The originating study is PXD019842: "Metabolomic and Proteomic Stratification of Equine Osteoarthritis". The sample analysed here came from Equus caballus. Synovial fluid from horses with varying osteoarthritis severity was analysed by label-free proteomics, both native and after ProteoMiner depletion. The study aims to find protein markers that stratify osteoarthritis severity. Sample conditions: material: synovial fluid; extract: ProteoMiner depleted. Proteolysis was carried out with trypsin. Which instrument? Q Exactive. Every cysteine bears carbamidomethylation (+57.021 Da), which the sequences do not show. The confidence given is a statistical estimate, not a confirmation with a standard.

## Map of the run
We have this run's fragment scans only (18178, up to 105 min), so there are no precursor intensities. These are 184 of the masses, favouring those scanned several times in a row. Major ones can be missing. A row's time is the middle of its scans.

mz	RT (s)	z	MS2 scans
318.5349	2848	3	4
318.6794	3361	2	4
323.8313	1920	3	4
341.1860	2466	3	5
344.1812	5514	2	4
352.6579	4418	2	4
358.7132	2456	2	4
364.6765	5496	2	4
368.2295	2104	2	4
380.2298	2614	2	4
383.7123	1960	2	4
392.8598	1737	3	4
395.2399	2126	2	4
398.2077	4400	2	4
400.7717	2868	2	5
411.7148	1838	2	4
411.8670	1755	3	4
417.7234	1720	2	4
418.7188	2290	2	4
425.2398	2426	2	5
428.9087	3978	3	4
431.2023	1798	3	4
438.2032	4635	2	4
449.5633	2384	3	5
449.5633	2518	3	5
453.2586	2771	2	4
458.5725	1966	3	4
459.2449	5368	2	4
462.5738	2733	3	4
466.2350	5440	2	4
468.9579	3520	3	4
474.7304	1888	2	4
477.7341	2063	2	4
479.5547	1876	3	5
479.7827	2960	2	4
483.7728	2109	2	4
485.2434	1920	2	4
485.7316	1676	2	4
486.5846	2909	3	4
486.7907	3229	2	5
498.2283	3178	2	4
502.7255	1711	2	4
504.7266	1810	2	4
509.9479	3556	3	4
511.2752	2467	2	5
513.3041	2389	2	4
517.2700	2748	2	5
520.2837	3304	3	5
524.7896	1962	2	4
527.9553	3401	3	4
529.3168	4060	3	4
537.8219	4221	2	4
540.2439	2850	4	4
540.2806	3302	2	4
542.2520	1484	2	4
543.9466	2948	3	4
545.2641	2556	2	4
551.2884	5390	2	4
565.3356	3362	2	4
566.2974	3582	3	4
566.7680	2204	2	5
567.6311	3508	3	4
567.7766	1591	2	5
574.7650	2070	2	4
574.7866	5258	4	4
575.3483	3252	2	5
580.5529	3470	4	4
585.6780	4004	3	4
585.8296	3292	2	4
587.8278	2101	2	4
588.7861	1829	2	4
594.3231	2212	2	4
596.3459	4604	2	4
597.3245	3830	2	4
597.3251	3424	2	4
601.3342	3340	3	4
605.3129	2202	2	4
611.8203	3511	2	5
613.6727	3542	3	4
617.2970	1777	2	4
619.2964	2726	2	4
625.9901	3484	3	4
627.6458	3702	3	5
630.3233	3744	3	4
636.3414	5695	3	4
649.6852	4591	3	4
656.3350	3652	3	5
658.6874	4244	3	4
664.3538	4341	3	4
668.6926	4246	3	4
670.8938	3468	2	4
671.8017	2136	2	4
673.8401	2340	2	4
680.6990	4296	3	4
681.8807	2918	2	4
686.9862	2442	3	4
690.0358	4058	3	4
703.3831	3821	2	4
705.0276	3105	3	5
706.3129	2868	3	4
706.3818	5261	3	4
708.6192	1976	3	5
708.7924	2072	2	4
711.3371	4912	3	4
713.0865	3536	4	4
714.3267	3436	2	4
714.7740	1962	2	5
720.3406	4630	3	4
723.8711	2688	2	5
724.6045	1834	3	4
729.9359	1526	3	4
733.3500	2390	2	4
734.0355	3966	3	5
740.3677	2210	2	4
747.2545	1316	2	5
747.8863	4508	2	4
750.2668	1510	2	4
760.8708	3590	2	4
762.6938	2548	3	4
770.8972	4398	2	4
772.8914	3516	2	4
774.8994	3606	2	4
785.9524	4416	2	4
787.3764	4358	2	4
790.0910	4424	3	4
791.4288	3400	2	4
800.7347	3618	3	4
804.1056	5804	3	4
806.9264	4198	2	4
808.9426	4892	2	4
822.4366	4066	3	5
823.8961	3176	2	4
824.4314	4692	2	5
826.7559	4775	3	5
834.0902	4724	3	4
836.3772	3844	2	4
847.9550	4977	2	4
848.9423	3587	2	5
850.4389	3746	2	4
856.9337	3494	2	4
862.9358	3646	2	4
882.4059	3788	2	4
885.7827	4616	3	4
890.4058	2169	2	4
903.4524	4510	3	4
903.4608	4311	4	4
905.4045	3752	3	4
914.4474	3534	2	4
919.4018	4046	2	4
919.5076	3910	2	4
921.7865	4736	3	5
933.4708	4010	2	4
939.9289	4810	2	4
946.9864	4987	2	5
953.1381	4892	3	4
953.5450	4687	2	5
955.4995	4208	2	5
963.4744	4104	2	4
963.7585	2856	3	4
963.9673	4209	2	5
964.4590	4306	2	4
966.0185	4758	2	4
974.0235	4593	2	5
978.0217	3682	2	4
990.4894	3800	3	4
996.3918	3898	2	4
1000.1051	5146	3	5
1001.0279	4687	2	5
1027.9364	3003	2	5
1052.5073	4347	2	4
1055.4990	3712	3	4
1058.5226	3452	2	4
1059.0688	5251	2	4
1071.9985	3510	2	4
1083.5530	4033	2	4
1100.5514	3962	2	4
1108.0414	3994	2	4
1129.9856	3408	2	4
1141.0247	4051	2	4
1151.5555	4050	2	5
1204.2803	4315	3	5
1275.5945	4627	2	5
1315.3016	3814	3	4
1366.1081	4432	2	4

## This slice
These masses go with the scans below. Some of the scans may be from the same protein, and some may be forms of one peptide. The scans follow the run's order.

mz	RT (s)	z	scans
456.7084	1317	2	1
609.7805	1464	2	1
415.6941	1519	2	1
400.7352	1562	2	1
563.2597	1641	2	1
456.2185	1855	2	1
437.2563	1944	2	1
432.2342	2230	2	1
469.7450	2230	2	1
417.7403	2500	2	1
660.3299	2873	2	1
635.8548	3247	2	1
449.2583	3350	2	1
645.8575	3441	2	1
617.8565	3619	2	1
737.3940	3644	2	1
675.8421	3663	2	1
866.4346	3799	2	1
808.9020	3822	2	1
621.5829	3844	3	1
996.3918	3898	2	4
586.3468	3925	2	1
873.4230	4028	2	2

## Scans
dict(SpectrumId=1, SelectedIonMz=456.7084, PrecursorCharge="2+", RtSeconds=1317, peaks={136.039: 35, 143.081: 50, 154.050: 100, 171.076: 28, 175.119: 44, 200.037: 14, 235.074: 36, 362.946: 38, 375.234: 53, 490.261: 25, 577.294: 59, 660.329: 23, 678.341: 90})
Hits:
- SM[+15.9949]TSDSLR (confident, 99%)
Ions assigned: 171.076 (b2-CH4SO); 175.119 (y1); 235.074 (b2); 375.234 (y3); 490.261 (y4); 577.294 (y5); 660.329 (y6-H2O); 678.341 (y6)

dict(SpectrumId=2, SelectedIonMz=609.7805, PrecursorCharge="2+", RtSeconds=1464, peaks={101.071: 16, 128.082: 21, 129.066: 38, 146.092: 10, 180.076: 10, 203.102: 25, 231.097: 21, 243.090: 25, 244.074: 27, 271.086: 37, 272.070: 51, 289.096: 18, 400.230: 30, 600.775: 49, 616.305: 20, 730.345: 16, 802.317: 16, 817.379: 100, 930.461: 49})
Hits:
- QCISNSEAGPR (confident, 99%)
Ions assigned: 101.071 (a1); 129.066 (int AG); 271.086 (b2-H2O); 272.070 (b2-NH3); 289.096 (b2); 400.230 (y4); 600.775 (prec-H2O 2+); 616.305 (y6); 730.345 (y7); 817.379 (y8); 930.461 (y9)

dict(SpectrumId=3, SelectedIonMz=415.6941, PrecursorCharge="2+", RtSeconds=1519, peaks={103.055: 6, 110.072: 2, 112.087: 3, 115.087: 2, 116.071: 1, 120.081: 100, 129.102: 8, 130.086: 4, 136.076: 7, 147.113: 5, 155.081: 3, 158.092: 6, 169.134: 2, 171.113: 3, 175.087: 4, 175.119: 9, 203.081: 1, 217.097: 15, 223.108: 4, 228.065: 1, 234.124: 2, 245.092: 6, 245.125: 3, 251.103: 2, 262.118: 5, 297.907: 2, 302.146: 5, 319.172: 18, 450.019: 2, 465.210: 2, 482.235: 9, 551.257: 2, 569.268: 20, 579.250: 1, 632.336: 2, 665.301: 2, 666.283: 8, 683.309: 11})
Hits:
- FNSYGSR (confident, 99%)
Ions assigned: 112.087 (imm. R-NH3); 120.081 (imm. F); 136.076 (imm. Y); 158.092 (y1-NH3); 175.119 (y1); 223.108 (int SY-CO); 234.124 (a2); 245.092 (b2-NH3); 245.125 (y2-NH3); 251.103 (int SY); 262.118 (b2); 302.146 (y3-NH3); 319.172 (y3); 465.210 (y4-NH3); 482.235 (y4); 551.257 (y5-H2O); 569.268 (y5); 665.301 (y6-H2O); 666.283 (y6-NH3); 683.309 (y6)

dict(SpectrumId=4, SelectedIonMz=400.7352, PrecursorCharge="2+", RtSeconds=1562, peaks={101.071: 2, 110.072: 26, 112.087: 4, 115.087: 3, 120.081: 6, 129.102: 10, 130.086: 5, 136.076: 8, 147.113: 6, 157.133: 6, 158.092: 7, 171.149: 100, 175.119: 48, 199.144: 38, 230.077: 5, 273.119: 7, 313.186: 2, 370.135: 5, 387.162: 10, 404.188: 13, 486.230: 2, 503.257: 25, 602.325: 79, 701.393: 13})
Hits:
- VVVVNDR (confident, 99%)
Ions assigned: 112.087 (imm. R-NH3); 158.092 (y1-NH3); 171.149 (a2); 175.119 (y1); 199.144 (b2); 230.077 (int ND); 273.119 (y2-NH3); 313.186 (int VVN); 387.162 (y3-NH3); 404.188 (y3); 486.230 (y4-NH3); 503.257 (y4); 602.325 (y5); 701.393 (y6)

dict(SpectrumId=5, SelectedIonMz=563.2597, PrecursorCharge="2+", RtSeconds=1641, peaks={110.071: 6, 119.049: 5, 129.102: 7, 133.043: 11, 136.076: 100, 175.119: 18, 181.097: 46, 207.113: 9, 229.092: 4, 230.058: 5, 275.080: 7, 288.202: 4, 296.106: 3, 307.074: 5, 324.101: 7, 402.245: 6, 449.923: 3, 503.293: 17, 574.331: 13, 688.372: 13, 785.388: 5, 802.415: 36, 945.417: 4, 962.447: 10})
Hits:
- YCNNATNLR (confident, 99%)
Ions assigned: 133.043 (imm. C(cam)); 136.076 (imm. Y); 175.119 (y1); 229.092 (int NN); 275.080 (int CN); 288.202 (y2); 296.106 (a2); 324.101 (b2); 402.245 (y3); 503.293 (y4); 574.331 (y5); 688.372 (y6); 785.388 (y7-NH3); 802.415 (y7); 945.417 (y8-NH3); 962.447 (y8)

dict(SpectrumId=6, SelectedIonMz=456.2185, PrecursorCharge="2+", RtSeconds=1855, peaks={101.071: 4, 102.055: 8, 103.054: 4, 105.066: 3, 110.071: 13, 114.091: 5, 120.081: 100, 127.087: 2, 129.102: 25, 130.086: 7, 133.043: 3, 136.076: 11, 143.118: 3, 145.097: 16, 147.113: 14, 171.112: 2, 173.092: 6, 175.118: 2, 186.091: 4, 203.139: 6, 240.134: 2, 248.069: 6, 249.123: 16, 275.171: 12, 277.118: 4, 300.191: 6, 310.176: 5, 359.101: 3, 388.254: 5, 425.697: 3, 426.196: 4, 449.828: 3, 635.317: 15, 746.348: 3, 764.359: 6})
Hits:
- FESCLGAK (confident, 99%)
Ions assigned: 102.055 (imm. E); 120.081 (imm. F); 129.102 (y1-H2O); 130.086 (y1-NH3); 133.043 (imm. C(cam)); 143.118 (int LG-CO); 147.113 (y1); 171.112 (int LG); 248.069 (int SC); 249.123 (a2); 275.171 (y3); 277.118 (b2); 388.254 (y4); 635.317 (y6); 746.348 (y7-H2O); 764.359 (y7)

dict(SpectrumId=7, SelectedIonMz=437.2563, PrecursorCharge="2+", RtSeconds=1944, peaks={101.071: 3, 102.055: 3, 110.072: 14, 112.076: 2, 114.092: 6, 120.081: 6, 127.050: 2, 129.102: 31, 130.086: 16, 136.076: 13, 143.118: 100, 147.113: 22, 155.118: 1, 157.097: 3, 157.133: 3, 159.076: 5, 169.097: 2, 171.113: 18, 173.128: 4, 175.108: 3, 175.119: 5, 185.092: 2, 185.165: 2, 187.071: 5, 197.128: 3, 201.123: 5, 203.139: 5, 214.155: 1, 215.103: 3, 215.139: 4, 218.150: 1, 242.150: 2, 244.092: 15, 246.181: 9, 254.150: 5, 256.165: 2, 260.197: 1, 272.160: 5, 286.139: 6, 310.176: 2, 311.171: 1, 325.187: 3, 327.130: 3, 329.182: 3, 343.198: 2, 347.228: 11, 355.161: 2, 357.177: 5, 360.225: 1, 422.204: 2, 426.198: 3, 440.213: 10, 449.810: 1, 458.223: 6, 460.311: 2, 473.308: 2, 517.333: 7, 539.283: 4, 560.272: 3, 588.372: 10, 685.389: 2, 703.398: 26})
Hits:
- AVDAGLTVK (confident, 99%)
Ions assigned: 129.102 (y1-H2O); 130.086 (y1-NH3); 143.118 (a2); 147.113 (y1); 159.076 (int DA-CO); 171.113 (b2); 173.128 (int TV-CO); 187.071 (int DA); 197.128 (int LT-H2O); 201.123 (int TV); 215.103 (int VD); 215.139 (int LT); 242.150 (int AGL); 244.092 (int DAG); 246.181 (y2); 254.150 (int GLT-H2O); 272.160 (int GLT); 286.139 (b3); 329.182 (a4); 343.198 (y7-H2O 2+); 347.228 (y3); 357.177 (b4); 460.311 (y4); 517.333 (y5); 588.372 (y6); 685.389 (y7-H2O); 703.398 (y7)

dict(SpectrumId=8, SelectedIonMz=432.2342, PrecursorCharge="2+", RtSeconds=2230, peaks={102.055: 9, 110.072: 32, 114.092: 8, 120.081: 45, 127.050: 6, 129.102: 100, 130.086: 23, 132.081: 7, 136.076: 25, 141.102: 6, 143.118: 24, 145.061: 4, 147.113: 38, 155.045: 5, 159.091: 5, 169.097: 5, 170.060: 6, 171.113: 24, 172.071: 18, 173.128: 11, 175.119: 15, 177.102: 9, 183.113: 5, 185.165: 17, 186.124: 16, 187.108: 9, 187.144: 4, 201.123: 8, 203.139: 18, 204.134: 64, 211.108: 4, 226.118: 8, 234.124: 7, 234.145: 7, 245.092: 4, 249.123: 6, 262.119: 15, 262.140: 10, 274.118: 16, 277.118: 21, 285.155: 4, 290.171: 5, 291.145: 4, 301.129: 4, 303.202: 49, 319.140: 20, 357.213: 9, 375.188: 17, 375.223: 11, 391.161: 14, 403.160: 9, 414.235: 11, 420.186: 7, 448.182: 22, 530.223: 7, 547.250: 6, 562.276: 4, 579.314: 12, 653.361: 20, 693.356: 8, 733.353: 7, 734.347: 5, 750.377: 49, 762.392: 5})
Hits:
- IGNFEVGK (confident, 99%)
Ions assigned: 102.055 (imm. E); 120.081 (imm. F); 129.102 (y1-H2O); 130.086 (y1-NH3); 143.118 (a2); 147.113 (y1); 171.113 (b2); 186.124 (y2-H2O); 187.108 (y2-NH3); 204.134 (y2); 285.155 (b3); 303.202 (y3); 319.140 (int GNF); 391.161 (int NFE); 414.235 (y4-H2O); 448.182 (int GNFE); 579.314 (y5); 693.356 (y6); 733.353 (y7-NH3); 750.377 (y7)

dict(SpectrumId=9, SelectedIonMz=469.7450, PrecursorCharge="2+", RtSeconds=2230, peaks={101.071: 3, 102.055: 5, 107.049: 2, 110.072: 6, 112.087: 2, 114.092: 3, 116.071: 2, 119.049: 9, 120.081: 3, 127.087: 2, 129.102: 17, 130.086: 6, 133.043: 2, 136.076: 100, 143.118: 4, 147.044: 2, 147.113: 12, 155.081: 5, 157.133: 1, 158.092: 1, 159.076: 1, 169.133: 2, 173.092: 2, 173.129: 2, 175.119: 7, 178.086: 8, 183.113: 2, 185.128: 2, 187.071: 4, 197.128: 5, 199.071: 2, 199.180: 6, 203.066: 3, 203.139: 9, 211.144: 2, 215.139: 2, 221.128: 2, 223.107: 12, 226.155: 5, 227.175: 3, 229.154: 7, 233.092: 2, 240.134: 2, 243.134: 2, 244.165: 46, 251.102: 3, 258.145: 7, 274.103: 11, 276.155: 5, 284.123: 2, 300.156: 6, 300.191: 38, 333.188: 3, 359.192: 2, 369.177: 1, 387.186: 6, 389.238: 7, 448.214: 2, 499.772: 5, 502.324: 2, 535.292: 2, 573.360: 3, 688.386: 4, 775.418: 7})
Hits:
- YSDALLEK (confident, 99%)
Ions assigned: 102.055 (imm. E); 129.102 (y1-H2O); 130.086 (y1-NH3); 136.076 (imm. Y); 147.113 (y1); 223.107 (a2); 233.092 (b2-H2O); 251.102 (b2); 258.145 (y2-H2O); 274.103 (int SDA); 276.155 (y2); 300.156 (int DAL); 387.186 (int SDAL); 389.238 (y3); 502.324 (y4); 573.360 (y5); 688.386 (y6); 775.418 (y7)

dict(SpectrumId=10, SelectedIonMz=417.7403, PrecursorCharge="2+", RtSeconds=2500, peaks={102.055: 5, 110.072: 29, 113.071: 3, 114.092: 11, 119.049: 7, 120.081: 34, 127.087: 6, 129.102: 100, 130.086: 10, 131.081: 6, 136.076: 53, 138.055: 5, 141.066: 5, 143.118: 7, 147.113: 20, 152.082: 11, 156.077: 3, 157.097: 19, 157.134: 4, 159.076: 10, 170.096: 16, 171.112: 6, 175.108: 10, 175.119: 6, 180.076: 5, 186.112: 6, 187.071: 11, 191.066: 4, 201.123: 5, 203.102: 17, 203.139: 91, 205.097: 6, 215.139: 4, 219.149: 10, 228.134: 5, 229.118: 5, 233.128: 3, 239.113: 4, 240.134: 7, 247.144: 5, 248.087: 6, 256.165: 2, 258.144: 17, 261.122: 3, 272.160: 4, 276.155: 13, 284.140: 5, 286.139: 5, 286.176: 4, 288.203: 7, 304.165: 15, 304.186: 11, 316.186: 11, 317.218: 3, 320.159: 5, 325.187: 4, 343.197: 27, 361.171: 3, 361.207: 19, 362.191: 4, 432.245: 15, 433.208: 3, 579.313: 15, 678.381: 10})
Hits:
- GVVFGVEK (confident, 98%)
Ions assigned: 102.055 (imm. E); 120.081 (imm. F); 129.102 (a2); 130.086 (y1-NH3); 147.113 (y1); 157.097 (b2); 256.165 (b3); 258.144 (y2-H2O); 276.155 (y2); 286.139 (int GVE); 304.165 (int VFG); 432.245 (y4); 433.208 (int FGVE); 579.313 (y5); 678.381 (y6)

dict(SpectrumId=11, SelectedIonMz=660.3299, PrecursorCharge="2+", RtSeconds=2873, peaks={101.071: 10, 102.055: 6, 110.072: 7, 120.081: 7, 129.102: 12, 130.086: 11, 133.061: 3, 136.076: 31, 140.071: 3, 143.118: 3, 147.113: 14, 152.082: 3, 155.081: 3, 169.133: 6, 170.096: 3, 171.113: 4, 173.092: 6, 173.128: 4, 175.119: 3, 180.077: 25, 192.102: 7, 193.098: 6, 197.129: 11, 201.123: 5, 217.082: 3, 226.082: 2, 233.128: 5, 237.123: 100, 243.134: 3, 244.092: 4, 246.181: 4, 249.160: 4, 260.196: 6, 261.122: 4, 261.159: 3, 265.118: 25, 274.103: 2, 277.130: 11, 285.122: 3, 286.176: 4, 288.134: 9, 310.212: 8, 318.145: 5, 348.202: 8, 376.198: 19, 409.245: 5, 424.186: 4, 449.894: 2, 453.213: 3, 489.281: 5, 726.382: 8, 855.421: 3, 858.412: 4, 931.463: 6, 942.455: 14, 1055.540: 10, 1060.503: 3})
Hits:
- TYLSEGPYYVK (confident, 99%)
Ions assigned: 102.055 (imm. E); 129.102 (y1-H2O); 130.086 (y1-NH3); 136.076 (imm. Y); 147.113 (y1); 155.081 (int GP); 173.128 (int LS-CO); 201.123 (int LS); 217.082 (int SE); 233.128 (int PY-CO); 237.123 (a2); 246.181 (y2); 261.122 (int PY); 265.118 (b2); 274.103 (int SEG); 318.145 (int GPY); 409.245 (y3); 424.186 (int PYY); 726.382 (y6); 855.421 (y7); 942.455 (y8); 1055.540 (y9)

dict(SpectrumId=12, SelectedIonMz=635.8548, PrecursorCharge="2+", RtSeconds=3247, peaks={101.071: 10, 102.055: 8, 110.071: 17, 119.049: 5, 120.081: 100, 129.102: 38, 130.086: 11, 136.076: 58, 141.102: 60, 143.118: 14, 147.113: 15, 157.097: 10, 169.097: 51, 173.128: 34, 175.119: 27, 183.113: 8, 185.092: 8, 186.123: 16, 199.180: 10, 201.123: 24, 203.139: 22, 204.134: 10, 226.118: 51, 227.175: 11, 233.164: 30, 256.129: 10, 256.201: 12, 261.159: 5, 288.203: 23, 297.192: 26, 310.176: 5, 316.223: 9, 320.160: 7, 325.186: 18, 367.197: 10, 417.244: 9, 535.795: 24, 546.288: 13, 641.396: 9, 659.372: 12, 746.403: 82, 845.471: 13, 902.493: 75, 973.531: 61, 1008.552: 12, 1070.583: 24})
Hits:
- LSPAGVSLEELR (confident, 99%)
Ions assigned: 102.055 (imm. E); 173.128 (a2); 175.119 (y1); 183.113 (b2-H2O); 201.123 (b2); 226.118 (int PAG); 256.129 (int SPA); 288.203 (y2); 325.186 (int PAGV); 417.244 (y3); 535.795 (y10 2+); 546.288 (y4); 659.372 (y5); 746.403 (y6); 845.471 (y7); 902.493 (y8); 973.531 (y9); 1070.583 (y10)

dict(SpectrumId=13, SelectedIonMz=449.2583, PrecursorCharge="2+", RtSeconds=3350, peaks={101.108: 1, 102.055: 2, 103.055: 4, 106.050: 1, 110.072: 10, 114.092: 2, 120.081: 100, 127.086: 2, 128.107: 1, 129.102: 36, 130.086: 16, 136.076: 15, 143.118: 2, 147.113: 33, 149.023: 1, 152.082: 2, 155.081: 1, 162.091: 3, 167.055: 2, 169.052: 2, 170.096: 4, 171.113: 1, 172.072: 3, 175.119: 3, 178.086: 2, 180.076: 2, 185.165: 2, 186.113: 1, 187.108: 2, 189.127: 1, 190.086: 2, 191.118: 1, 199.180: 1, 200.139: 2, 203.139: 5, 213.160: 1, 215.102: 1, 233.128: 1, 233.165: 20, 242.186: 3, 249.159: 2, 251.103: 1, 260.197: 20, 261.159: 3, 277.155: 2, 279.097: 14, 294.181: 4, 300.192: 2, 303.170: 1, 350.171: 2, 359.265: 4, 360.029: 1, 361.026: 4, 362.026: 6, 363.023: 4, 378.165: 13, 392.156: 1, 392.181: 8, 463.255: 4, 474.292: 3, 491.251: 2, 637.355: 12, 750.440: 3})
Hits:
- FLYDVIK (confident, 99%)
Ions assigned: 101.108 (imm. K); 120.081 (imm. F); 129.102 (y1-H2O); 130.086 (y1-NH3); 136.076 (imm. Y); 147.113 (y1); 185.165 (int VI-CO); 187.108 (int DV-CO); 213.160 (int VI); 215.102 (int DV); 233.165 (a2); 242.186 (y2-H2O); 249.159 (int LY-CO); 251.103 (int YD-CO); 260.197 (y2); 261.159 (b2); 277.155 (int LY); 279.097 (int YD); 359.265 (y3); 378.165 (int YDV); 392.181 (int LYD); 474.292 (y4); 491.251 (int LYDV); 637.355 (y5); 750.440 (y6)

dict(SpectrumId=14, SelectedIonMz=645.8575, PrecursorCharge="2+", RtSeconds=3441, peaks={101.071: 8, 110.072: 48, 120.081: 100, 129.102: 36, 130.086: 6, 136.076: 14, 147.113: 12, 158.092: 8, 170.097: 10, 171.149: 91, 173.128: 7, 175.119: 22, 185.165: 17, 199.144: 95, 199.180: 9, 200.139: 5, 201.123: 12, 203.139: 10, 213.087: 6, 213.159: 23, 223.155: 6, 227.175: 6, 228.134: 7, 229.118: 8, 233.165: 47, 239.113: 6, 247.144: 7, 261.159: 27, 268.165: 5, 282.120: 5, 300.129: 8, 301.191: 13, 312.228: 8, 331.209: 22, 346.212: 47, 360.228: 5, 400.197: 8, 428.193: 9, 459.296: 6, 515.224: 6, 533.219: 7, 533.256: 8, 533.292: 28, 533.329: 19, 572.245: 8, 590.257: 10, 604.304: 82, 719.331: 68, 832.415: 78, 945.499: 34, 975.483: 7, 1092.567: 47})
Hits:
- VVFLIDGSEGVR (confident, 99%)
Ions assigned: 120.081 (imm. F); 158.092 (y1-NH3); 171.149 (a2); 175.119 (y1); 199.144 (b2); 199.180 (int LI-CO); 201.123 (int ID-CO); 227.175 (int LI); 229.118 (int ID); 233.165 (int FL-CO); 247.144 (int VF); 261.159 (int FL); 331.209 (y3); 346.212 (b3); 360.228 (int VFL); 459.296 (b4); 604.304 (y6); 719.331 (y7); 832.415 (y8); 945.499 (y9); 1092.567 (y10)

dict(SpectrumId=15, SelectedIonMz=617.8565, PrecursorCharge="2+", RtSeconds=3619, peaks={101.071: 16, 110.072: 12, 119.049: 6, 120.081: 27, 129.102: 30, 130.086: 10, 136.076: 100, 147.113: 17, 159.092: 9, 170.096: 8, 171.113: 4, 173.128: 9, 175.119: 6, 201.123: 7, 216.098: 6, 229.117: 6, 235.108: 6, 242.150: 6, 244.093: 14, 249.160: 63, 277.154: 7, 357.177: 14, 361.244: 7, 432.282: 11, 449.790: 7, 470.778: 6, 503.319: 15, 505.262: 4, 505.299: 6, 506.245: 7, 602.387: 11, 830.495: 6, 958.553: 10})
Hits:
- YIQDIVAATLK (confident, 99%)
Ions assigned: 101.071 (imm. Q); 129.102 (y1-H2O); 130.086 (y1-NH3); 136.076 (imm. Y); 147.113 (y1); 171.113 (int VA); 201.123 (int DI-CO); 216.098 (int QD-CO); 229.117 (int DI); 242.150 (int IQ); 244.093 (int QD); 249.160 (a2); 277.154 (b2); 357.177 (int IQD); 361.244 (y3); 432.282 (y4); 470.778 (y9-H2O 2+); 503.319 (y5); 602.387 (y6); 830.495 (y8); 958.553 (y9)

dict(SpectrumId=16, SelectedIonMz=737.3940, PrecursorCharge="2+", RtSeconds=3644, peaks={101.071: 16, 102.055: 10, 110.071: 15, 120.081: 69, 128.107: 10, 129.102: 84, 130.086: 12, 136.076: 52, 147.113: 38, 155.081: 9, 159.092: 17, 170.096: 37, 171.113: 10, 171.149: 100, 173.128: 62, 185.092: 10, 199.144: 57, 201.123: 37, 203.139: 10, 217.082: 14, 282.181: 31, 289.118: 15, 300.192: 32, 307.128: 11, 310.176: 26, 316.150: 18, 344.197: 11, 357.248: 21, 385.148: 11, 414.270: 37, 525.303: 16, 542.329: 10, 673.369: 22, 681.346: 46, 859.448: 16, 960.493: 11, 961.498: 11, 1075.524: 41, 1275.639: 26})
Hits:
- VVTVDTWMQGPLK (confident, 99%)
Ions assigned: 101.071 (imm. Q); 129.102 (y1-H2O); 130.086 (y1-NH3); 147.113 (y1); 155.081 (int GP); 159.092 (imm. W); 171.149 (a2); 173.128 (int VT-CO); 199.144 (b2); 201.123 (int VT); 217.082 (int DT); 282.181 (b3-H2O); 300.192 (b3); 316.150 (int TVD); 357.248 (y3); 414.270 (y4); 525.303 (y5-NH3); 542.329 (y5); 673.369 (y6); 859.448 (y7); 960.493 (y8); 961.498 (y8 iso1); 1075.524 (y9); 1275.639 (y11)

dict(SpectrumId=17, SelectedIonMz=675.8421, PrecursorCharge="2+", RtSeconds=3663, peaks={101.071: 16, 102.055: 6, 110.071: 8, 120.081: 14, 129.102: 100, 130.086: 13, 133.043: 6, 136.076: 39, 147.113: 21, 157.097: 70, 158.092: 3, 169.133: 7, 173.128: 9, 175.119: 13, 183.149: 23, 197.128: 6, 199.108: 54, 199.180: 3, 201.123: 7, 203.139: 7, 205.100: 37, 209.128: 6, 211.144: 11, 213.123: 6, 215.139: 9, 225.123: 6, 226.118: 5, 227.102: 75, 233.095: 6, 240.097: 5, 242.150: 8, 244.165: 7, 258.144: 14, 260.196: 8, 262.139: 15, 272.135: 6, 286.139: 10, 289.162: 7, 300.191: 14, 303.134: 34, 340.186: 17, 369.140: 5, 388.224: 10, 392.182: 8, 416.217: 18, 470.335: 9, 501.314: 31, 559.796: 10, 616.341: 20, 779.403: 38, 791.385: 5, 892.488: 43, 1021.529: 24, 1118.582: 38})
Hits:
- TMPELYDLVNR (confident, 99%)
Ions assigned: 102.055 (imm. E); 136.076 (imm. Y); 158.092 (y1-NH3); 175.119 (y1); 205.100 (a2); 233.095 (b2); 272.135 (y2-NH3); 289.162 (y2); 340.186 (int PEL); 392.182 (int LYD); 501.314 (y4); 559.796 (y9 2+); 616.341 (y5); 779.403 (y6); 892.488 (y7); 1021.529 (y8); 1118.582 (y9)

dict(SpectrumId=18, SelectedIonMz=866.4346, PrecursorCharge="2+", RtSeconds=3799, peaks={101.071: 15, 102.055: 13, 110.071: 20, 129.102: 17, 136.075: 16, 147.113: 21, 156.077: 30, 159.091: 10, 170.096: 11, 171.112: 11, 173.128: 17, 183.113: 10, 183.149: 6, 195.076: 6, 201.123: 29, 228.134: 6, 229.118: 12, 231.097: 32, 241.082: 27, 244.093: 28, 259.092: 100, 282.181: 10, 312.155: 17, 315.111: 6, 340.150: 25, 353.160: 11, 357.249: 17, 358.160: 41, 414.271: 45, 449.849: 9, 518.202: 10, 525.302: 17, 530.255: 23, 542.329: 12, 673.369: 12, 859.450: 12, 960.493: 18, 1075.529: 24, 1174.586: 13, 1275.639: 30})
Relative to scan 16, this peptide measures about 258.08 Da heavier. The peaks in common include that scan's y3, y4, y5, y6, y7, y8, y9 and y11.
Hits:
- EEVVTVDTWMQGPLK (confident, 99%)
Ions assigned: 101.071 (imm. Q); 102.055 (a1); 129.102 (y1-H2O); 147.113 (y1); 159.091 (imm. W); 173.128 (int VT-CO); 183.113 (int VT-H2O); 201.123 (int VT); 229.118 (int EV); 231.097 (a2); 241.082 (b2-H2O); 259.092 (b2); 340.150 (b3-H2O); 357.249 (y3); 358.160 (b3); 414.271 (y4); 525.302 (y5-NH3); 542.329 (y5); 673.369 (y6); 859.450 (y7); 960.493 (y8); 1075.529 (y9); 1174.586 (y10); 1275.639 (y11)

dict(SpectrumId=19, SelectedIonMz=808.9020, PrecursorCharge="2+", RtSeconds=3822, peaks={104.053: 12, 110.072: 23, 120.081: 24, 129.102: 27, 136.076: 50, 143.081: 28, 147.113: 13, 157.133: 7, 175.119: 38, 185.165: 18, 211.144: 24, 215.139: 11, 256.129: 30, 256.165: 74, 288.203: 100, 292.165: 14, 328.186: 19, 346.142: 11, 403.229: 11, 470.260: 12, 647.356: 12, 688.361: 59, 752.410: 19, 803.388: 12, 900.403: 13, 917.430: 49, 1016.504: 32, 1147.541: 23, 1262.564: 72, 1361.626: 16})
Hits:
- AALVDMVNDGVEDLR (confident, 99%)
Ions assigned: 104.053 (imm. M); 143.081 (b2); 175.119 (y1); 256.165 (b3); 288.203 (y2); 328.186 (int LVD); 346.142 (int VDM); 403.229 (y3); 470.260 (b5); 688.361 (y6); 803.388 (y7); 900.403 (y8-NH3); 917.430 (y8); 1016.504 (y9); 1147.541 (y10); 1262.564 (y11); 1361.626 (y12)

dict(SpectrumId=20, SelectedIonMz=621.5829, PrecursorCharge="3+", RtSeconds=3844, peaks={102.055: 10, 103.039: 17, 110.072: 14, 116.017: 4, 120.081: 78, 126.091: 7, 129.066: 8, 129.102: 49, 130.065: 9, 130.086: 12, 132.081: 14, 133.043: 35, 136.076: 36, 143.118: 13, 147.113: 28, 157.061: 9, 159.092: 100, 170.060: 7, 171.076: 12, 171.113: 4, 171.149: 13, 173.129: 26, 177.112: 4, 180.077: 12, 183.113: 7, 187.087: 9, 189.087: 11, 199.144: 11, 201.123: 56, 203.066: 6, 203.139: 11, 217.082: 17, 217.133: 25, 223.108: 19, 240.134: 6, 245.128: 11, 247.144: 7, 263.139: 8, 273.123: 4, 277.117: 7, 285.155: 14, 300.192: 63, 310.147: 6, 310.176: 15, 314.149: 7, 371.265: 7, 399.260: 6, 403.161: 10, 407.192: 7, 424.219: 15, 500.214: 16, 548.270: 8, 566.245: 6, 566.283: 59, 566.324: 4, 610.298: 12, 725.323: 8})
Hits:
- TDWPFCSDEDWNYK (confident, 99%)
Ions assigned: 102.055 (imm. E); 120.081 (imm. F); 129.102 (y1-H2O); 130.086 (y1-NH3); 133.043 (imm. C(cam)); 136.076 (imm. Y); 147.113 (y1); 159.092 (imm. W); 189.087 (a2); 217.082 (b2); 310.176 (y2); 403.161 (b3); 407.192 (y3-NH3); 424.219 (y3); 500.214 (b4); 610.298 (y4); 725.323 (y5)

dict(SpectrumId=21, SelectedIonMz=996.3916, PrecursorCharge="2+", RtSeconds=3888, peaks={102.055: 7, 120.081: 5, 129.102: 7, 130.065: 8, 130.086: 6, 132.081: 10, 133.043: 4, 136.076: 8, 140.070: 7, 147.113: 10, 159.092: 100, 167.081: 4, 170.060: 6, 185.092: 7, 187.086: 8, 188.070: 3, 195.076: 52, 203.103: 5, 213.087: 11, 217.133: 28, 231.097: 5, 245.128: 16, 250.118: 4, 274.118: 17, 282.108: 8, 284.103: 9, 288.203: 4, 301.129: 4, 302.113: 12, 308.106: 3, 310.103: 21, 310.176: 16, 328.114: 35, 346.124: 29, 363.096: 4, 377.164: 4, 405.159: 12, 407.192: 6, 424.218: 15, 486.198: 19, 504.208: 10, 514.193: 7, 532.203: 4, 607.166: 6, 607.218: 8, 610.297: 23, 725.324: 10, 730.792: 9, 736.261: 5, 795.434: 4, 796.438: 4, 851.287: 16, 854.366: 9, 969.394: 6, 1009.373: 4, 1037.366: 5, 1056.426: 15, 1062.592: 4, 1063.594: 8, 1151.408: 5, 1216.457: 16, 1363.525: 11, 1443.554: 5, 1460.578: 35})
Relative to scan 20, the neutral mass is about 129.04 Da heavier. Shared peaks include that scan's y1, y2, y3, y4 and y5. Moved by the same mass: that scan's b2 to 346.124 (b3 here), b3 to 532.203 (b4 here).
Hits:
- ETDWPFCSDEDWNYK (confident, 99%)
Ions assigned: 102.055 (a1); 120.081 (imm. F); 129.102 (y1-H2O); 130.086 (y1-NH3); 133.043 (imm. C(cam)); 136.076 (imm. Y); 147.113 (y1); 159.092 (imm. W); 203.103 (a2); 213.087 (b2-H2O); 217.133 (int PF-CO); 231.097 (b2); 245.128 (int PF); 274.118 (int DW-CO); 301.129 (int WN); 302.113 (int DW); 308.106 (int FC); 310.176 (y2); 328.114 (b3-H2O); 346.124 (b3); 363.096 (int CSD); 405.159 (int PFC); 407.192 (y3-NH3); 424.218 (y3); 504.208 (a4); 514.193 (b4-H2O); 532.203 (b4); 607.218 (int PFCSD); 610.297 (y4); 725.324 (y5); 730.792 (y11 2+); 736.261 (int PFCSDE); 854.366 (y6); 969.394 (y7); 1056.426 (y8); 1216.457 (y9); 1363.525 (y10); 1443.554 (y11-NH3); 1460.578 (y11)

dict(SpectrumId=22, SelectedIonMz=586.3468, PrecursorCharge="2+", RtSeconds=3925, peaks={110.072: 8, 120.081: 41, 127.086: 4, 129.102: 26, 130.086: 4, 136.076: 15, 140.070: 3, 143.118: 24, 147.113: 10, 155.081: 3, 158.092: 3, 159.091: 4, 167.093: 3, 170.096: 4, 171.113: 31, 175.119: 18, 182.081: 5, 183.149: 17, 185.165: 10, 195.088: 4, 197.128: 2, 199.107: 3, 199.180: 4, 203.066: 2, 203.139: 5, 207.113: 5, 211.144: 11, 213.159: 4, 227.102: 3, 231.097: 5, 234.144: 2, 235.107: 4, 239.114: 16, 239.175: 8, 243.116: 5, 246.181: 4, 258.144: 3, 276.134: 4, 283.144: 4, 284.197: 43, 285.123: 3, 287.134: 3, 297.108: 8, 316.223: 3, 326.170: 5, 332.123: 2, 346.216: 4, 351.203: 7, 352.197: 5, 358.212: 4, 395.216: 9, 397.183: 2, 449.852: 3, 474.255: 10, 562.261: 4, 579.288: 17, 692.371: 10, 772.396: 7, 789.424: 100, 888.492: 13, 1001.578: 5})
Hits:
- GLIVPIFQER (confident, 99%)
Ions assigned: 120.081 (imm. F); 143.118 (a2); 158.092 (y1-NH3); 171.113 (b2); 175.119 (y1); 183.149 (int PI-CO); 185.165 (int IV-CO); 197.128 (int VP); 211.144 (int PI); 213.159 (int IV); 276.134 (int FQ); 284.197 (b3); 287.134 (y2-NH3); 358.212 (int PIF); 395.216 (y6 2+); 562.261 (y4-NH3); 579.288 (y4); 692.371 (y5); 772.396 (y6-NH3); 789.424 (y6); 888.492 (y7); 1001.578 (y8)

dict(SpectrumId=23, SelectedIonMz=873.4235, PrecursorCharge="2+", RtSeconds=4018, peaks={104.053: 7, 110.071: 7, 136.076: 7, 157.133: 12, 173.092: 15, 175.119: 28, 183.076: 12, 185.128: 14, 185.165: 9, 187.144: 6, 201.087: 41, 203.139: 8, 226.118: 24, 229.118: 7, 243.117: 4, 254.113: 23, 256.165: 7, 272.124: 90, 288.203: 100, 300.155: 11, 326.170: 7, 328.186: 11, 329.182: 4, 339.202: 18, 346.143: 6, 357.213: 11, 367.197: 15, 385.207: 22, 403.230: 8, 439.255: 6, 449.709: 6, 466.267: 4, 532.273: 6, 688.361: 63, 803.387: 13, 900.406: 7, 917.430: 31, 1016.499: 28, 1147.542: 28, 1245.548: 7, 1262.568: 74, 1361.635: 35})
Relative to scan 19, the neutral mass is about 129.04 Da heavier. The peaks in common include scan 19's y3, y6, y7, y8, y9, y10, y11 and y12. Moved by the same mass: scan 19's b2 to 272.124 (b3 here), b3 to 385.207 (b4 here).
Hits:
- EAALVDMVNDGVEDLR (confident, 99%)
Ions assigned: 104.053 (imm. M); 157.133 (int AL-CO); 173.092 (a2); 175.119 (y1); 183.076 (b2-H2O); 185.128 (int AL); 201.087 (b2); 229.118 (int VE); 254.113 (b3-H2O); 256.165 (int AAL); 272.124 (b3); 288.203 (y2); 328.186 (int LVD); 346.143 (int VDM); 357.213 (a4); 367.197 (b4-H2O); 385.207 (b4); 403.230 (y3); 466.267 (b5-H2O); 532.273 (y4); 688.361 (y6); 803.387 (y7); 900.406 (y8-NH3); 917.430 (y8); 1016.499 (y9); 1147.542 (y10); 1245.548 (y11-NH3); 1262.568 (y11); 1361.635 (y12)

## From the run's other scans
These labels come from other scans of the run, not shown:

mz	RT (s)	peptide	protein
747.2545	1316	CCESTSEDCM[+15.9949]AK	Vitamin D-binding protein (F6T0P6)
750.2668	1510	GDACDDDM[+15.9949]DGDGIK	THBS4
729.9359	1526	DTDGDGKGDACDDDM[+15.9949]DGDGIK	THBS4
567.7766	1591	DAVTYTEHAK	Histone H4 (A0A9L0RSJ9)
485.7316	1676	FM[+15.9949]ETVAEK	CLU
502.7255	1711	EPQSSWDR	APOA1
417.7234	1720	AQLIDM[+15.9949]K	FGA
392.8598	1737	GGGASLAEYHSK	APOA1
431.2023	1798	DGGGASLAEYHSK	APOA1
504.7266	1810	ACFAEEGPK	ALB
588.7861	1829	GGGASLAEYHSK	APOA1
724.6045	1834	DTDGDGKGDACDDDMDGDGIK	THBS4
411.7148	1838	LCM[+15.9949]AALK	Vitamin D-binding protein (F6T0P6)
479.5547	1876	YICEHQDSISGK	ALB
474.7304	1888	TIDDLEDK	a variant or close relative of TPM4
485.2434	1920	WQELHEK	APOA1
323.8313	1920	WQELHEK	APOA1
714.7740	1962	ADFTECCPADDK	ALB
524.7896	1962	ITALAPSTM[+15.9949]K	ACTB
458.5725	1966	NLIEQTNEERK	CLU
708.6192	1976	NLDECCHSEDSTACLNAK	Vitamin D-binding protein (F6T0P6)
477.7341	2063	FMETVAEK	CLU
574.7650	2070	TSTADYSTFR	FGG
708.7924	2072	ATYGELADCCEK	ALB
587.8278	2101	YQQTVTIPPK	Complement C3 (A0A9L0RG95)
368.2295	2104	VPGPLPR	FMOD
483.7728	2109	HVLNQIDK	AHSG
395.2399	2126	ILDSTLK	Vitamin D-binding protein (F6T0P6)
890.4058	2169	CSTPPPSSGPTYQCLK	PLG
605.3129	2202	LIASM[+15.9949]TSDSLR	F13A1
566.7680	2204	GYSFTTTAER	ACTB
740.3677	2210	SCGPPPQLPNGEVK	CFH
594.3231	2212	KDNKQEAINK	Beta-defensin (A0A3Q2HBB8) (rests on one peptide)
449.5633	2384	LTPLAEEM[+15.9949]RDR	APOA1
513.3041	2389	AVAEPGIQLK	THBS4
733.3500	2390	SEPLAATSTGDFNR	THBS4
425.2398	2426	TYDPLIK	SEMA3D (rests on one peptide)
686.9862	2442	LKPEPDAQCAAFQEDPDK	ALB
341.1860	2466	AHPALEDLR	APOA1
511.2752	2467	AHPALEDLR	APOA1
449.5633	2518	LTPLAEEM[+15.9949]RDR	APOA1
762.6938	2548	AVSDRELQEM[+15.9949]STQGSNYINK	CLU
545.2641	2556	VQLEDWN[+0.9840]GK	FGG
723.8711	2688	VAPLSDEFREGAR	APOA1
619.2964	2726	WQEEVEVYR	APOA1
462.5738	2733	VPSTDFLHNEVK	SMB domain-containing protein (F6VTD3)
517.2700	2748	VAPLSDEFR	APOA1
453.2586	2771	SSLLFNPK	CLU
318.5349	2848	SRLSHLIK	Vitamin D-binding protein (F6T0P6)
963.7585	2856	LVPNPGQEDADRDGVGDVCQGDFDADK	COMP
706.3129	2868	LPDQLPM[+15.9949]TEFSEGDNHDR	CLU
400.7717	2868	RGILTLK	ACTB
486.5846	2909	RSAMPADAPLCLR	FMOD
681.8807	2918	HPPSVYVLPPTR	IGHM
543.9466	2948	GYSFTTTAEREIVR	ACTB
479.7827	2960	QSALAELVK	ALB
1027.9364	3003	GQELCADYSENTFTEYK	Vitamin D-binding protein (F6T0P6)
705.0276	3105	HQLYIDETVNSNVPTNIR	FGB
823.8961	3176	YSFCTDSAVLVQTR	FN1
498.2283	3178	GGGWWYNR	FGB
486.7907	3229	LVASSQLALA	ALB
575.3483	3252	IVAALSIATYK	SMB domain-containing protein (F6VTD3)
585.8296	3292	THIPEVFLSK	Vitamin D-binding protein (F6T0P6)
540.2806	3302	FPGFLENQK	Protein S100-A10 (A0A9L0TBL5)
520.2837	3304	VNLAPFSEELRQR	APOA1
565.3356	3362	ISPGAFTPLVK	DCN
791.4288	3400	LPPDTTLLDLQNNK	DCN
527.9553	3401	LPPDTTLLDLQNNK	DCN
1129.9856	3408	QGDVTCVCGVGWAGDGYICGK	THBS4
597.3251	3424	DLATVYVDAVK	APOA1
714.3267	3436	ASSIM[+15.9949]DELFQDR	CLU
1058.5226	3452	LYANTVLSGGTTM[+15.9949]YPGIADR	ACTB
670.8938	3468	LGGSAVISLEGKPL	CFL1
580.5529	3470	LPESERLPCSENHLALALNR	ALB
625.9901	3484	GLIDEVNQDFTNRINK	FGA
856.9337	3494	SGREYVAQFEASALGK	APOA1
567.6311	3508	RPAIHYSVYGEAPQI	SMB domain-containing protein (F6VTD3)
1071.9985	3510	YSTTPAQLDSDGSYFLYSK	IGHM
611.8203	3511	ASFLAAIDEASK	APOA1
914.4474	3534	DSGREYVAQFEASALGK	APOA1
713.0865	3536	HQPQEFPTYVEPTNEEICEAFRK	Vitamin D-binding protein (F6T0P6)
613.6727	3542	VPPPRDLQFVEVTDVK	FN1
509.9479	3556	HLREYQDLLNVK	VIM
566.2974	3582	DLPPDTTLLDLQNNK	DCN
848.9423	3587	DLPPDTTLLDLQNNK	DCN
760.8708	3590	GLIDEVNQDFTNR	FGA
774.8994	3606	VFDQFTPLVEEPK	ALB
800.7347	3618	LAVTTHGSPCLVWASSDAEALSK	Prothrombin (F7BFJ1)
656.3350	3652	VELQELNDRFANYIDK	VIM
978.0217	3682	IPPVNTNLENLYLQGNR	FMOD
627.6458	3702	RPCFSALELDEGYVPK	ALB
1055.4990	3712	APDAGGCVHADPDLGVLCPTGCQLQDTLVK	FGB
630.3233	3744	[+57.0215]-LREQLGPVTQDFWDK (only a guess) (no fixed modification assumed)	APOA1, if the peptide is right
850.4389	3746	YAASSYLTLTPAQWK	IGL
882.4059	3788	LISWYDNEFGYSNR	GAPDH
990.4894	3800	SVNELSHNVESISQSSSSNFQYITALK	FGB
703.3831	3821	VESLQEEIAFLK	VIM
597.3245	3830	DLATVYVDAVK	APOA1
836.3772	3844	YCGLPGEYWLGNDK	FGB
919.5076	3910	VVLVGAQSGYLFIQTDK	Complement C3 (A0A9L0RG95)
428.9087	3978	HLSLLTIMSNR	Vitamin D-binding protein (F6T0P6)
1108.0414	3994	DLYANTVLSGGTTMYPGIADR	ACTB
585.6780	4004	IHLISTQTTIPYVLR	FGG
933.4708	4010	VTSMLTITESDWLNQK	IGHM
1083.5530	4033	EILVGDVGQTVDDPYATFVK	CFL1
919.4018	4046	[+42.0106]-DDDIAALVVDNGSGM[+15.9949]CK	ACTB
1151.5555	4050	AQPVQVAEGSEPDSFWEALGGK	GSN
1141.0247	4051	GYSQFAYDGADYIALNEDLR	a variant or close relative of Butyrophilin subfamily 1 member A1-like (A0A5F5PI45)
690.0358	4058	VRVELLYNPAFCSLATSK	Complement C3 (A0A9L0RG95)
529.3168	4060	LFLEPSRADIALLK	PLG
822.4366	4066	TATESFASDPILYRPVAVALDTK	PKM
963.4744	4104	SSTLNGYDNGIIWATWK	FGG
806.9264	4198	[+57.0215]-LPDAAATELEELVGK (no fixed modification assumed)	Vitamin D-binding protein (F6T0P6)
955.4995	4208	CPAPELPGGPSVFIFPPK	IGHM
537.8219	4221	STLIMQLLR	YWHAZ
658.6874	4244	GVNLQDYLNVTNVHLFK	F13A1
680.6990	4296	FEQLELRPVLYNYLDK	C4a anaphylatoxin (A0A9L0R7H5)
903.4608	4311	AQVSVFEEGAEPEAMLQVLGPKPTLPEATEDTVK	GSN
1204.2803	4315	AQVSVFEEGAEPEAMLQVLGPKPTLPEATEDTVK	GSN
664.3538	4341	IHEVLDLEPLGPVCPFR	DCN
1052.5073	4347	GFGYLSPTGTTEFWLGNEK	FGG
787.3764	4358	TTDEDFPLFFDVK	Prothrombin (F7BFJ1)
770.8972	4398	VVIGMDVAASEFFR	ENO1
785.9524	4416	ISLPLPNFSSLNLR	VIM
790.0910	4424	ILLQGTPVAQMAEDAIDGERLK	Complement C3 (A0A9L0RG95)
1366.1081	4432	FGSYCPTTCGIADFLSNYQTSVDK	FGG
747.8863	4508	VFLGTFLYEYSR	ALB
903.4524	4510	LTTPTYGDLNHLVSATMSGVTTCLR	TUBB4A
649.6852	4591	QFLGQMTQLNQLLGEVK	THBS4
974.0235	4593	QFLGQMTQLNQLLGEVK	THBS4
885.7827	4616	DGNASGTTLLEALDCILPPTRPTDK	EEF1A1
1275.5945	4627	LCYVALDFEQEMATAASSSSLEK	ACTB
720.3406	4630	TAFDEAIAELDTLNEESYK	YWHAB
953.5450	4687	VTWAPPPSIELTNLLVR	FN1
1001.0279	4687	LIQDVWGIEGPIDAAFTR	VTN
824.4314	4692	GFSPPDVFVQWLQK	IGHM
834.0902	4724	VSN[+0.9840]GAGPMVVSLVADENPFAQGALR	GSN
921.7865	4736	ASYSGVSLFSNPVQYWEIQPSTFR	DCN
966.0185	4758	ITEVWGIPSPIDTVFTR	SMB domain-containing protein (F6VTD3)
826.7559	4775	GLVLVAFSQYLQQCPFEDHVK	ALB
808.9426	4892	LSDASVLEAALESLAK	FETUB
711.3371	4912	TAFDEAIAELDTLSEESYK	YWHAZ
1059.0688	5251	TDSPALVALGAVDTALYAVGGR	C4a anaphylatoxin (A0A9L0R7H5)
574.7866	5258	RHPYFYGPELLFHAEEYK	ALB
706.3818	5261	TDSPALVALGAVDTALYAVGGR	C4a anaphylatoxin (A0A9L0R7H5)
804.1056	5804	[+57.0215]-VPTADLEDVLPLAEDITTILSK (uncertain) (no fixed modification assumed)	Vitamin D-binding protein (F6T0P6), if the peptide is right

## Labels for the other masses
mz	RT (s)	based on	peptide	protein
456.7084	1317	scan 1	SM[+15.9949]TSDSLR	F13A1
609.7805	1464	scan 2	QCISNSEAGPR	CYBB
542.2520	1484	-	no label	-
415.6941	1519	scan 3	FNSYGSR	ACO1
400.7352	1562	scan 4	VVVVNDR	FUCA1
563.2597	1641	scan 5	YCNNATNLR	CYBB
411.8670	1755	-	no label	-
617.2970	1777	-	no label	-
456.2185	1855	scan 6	FESCLGAK	ACO1
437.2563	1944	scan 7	AVDAGLTVK	ACO1
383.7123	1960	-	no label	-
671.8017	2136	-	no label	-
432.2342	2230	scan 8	IGNFEVGK	GDA
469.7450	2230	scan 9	YSDALLEK	QNG1
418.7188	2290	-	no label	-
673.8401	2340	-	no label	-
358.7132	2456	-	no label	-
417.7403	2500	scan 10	GVVFGVEK	PSMA3
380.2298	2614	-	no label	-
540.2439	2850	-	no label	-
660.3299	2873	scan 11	TYLSEGPYYVK	PSMD5
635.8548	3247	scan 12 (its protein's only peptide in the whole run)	LSPAGVSLEELR	LSP1 (rests on one peptide)
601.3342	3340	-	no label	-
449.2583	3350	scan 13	FLYDVIK	COL6A3
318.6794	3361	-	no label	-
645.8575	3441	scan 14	VVFLIDGSEGVR	COL6A3
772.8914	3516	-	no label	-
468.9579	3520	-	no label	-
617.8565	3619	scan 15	YIQDIVAATLK	Aldehyde oxidase 1 (F7DBR0)
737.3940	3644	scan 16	VVTVDTWMQGPLK	Glutathione S-transferase (F6VSN2)
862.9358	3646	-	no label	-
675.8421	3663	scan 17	TMPELYDLVNR	FUCA1
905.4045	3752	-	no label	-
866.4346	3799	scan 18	EEVVTVDTWMQGPLK	Glutathione S-transferase (F6VSN2)
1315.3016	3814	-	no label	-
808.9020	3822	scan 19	AALVDMVNDGVEDLR	Glutathione S-transferase (F6VSN2)
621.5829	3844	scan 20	TDWPFCSDEDWNYK	FGA
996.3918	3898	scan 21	ETDWPFCSDEDWNYK	FGA
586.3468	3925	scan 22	GLIVPIFQER	FUCA1
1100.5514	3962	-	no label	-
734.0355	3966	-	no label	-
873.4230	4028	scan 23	EAALVDMVNDGVEDLR	Glutathione S-transferase (F6VSN2)
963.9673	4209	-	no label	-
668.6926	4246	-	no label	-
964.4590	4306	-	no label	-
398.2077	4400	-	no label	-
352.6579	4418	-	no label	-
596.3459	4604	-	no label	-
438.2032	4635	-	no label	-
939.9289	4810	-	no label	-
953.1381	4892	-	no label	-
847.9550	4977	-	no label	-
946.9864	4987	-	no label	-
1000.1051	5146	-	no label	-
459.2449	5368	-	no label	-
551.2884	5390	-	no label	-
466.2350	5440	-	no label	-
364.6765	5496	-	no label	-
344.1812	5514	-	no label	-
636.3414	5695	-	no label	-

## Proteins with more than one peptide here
- Scans 2 and 5: 2 peptides of NADPH oxidase 2 (CYBB, A0A3Q2ICY6). These scans cover residues 437-445 and 559-569 of its 580 residues.
- Scans 3, 6 and 7: 3 peptides of Cytoplasmic aconitate hydratase (ACO1, A0A9L0STE1). These scans cover residues 506-513, 573-581 and 823-829 of its 1006 residues.
- Scans 4, 17 and 22: 3 peptides of Alpha-L-fucosidase (FUCA1, F6SS69). These scans cover residues 221-231, 268-274 and 355-364 of its 476 residues.
- Scans 13 and 14: 2 peptides of Collagen alpha-3(VI) chain (COL6A3, A0A5F5PTP6). These scans cover residues 167-173 and 1136-1147 of its 3273 residues.
- Scans 16, 18, 19 and 23: 4 peptides of Glutathione S-transferase (LOC100053249, F6VSN2). These scans cover residues 41-55 and 96-111 of its 220 residues.
- Scans 20 and 21: 2 peptides of Fibrinogen alpha chain (FGA, A0A3Q2HTG2). These scans cover residues 46-60 of its 733 residues.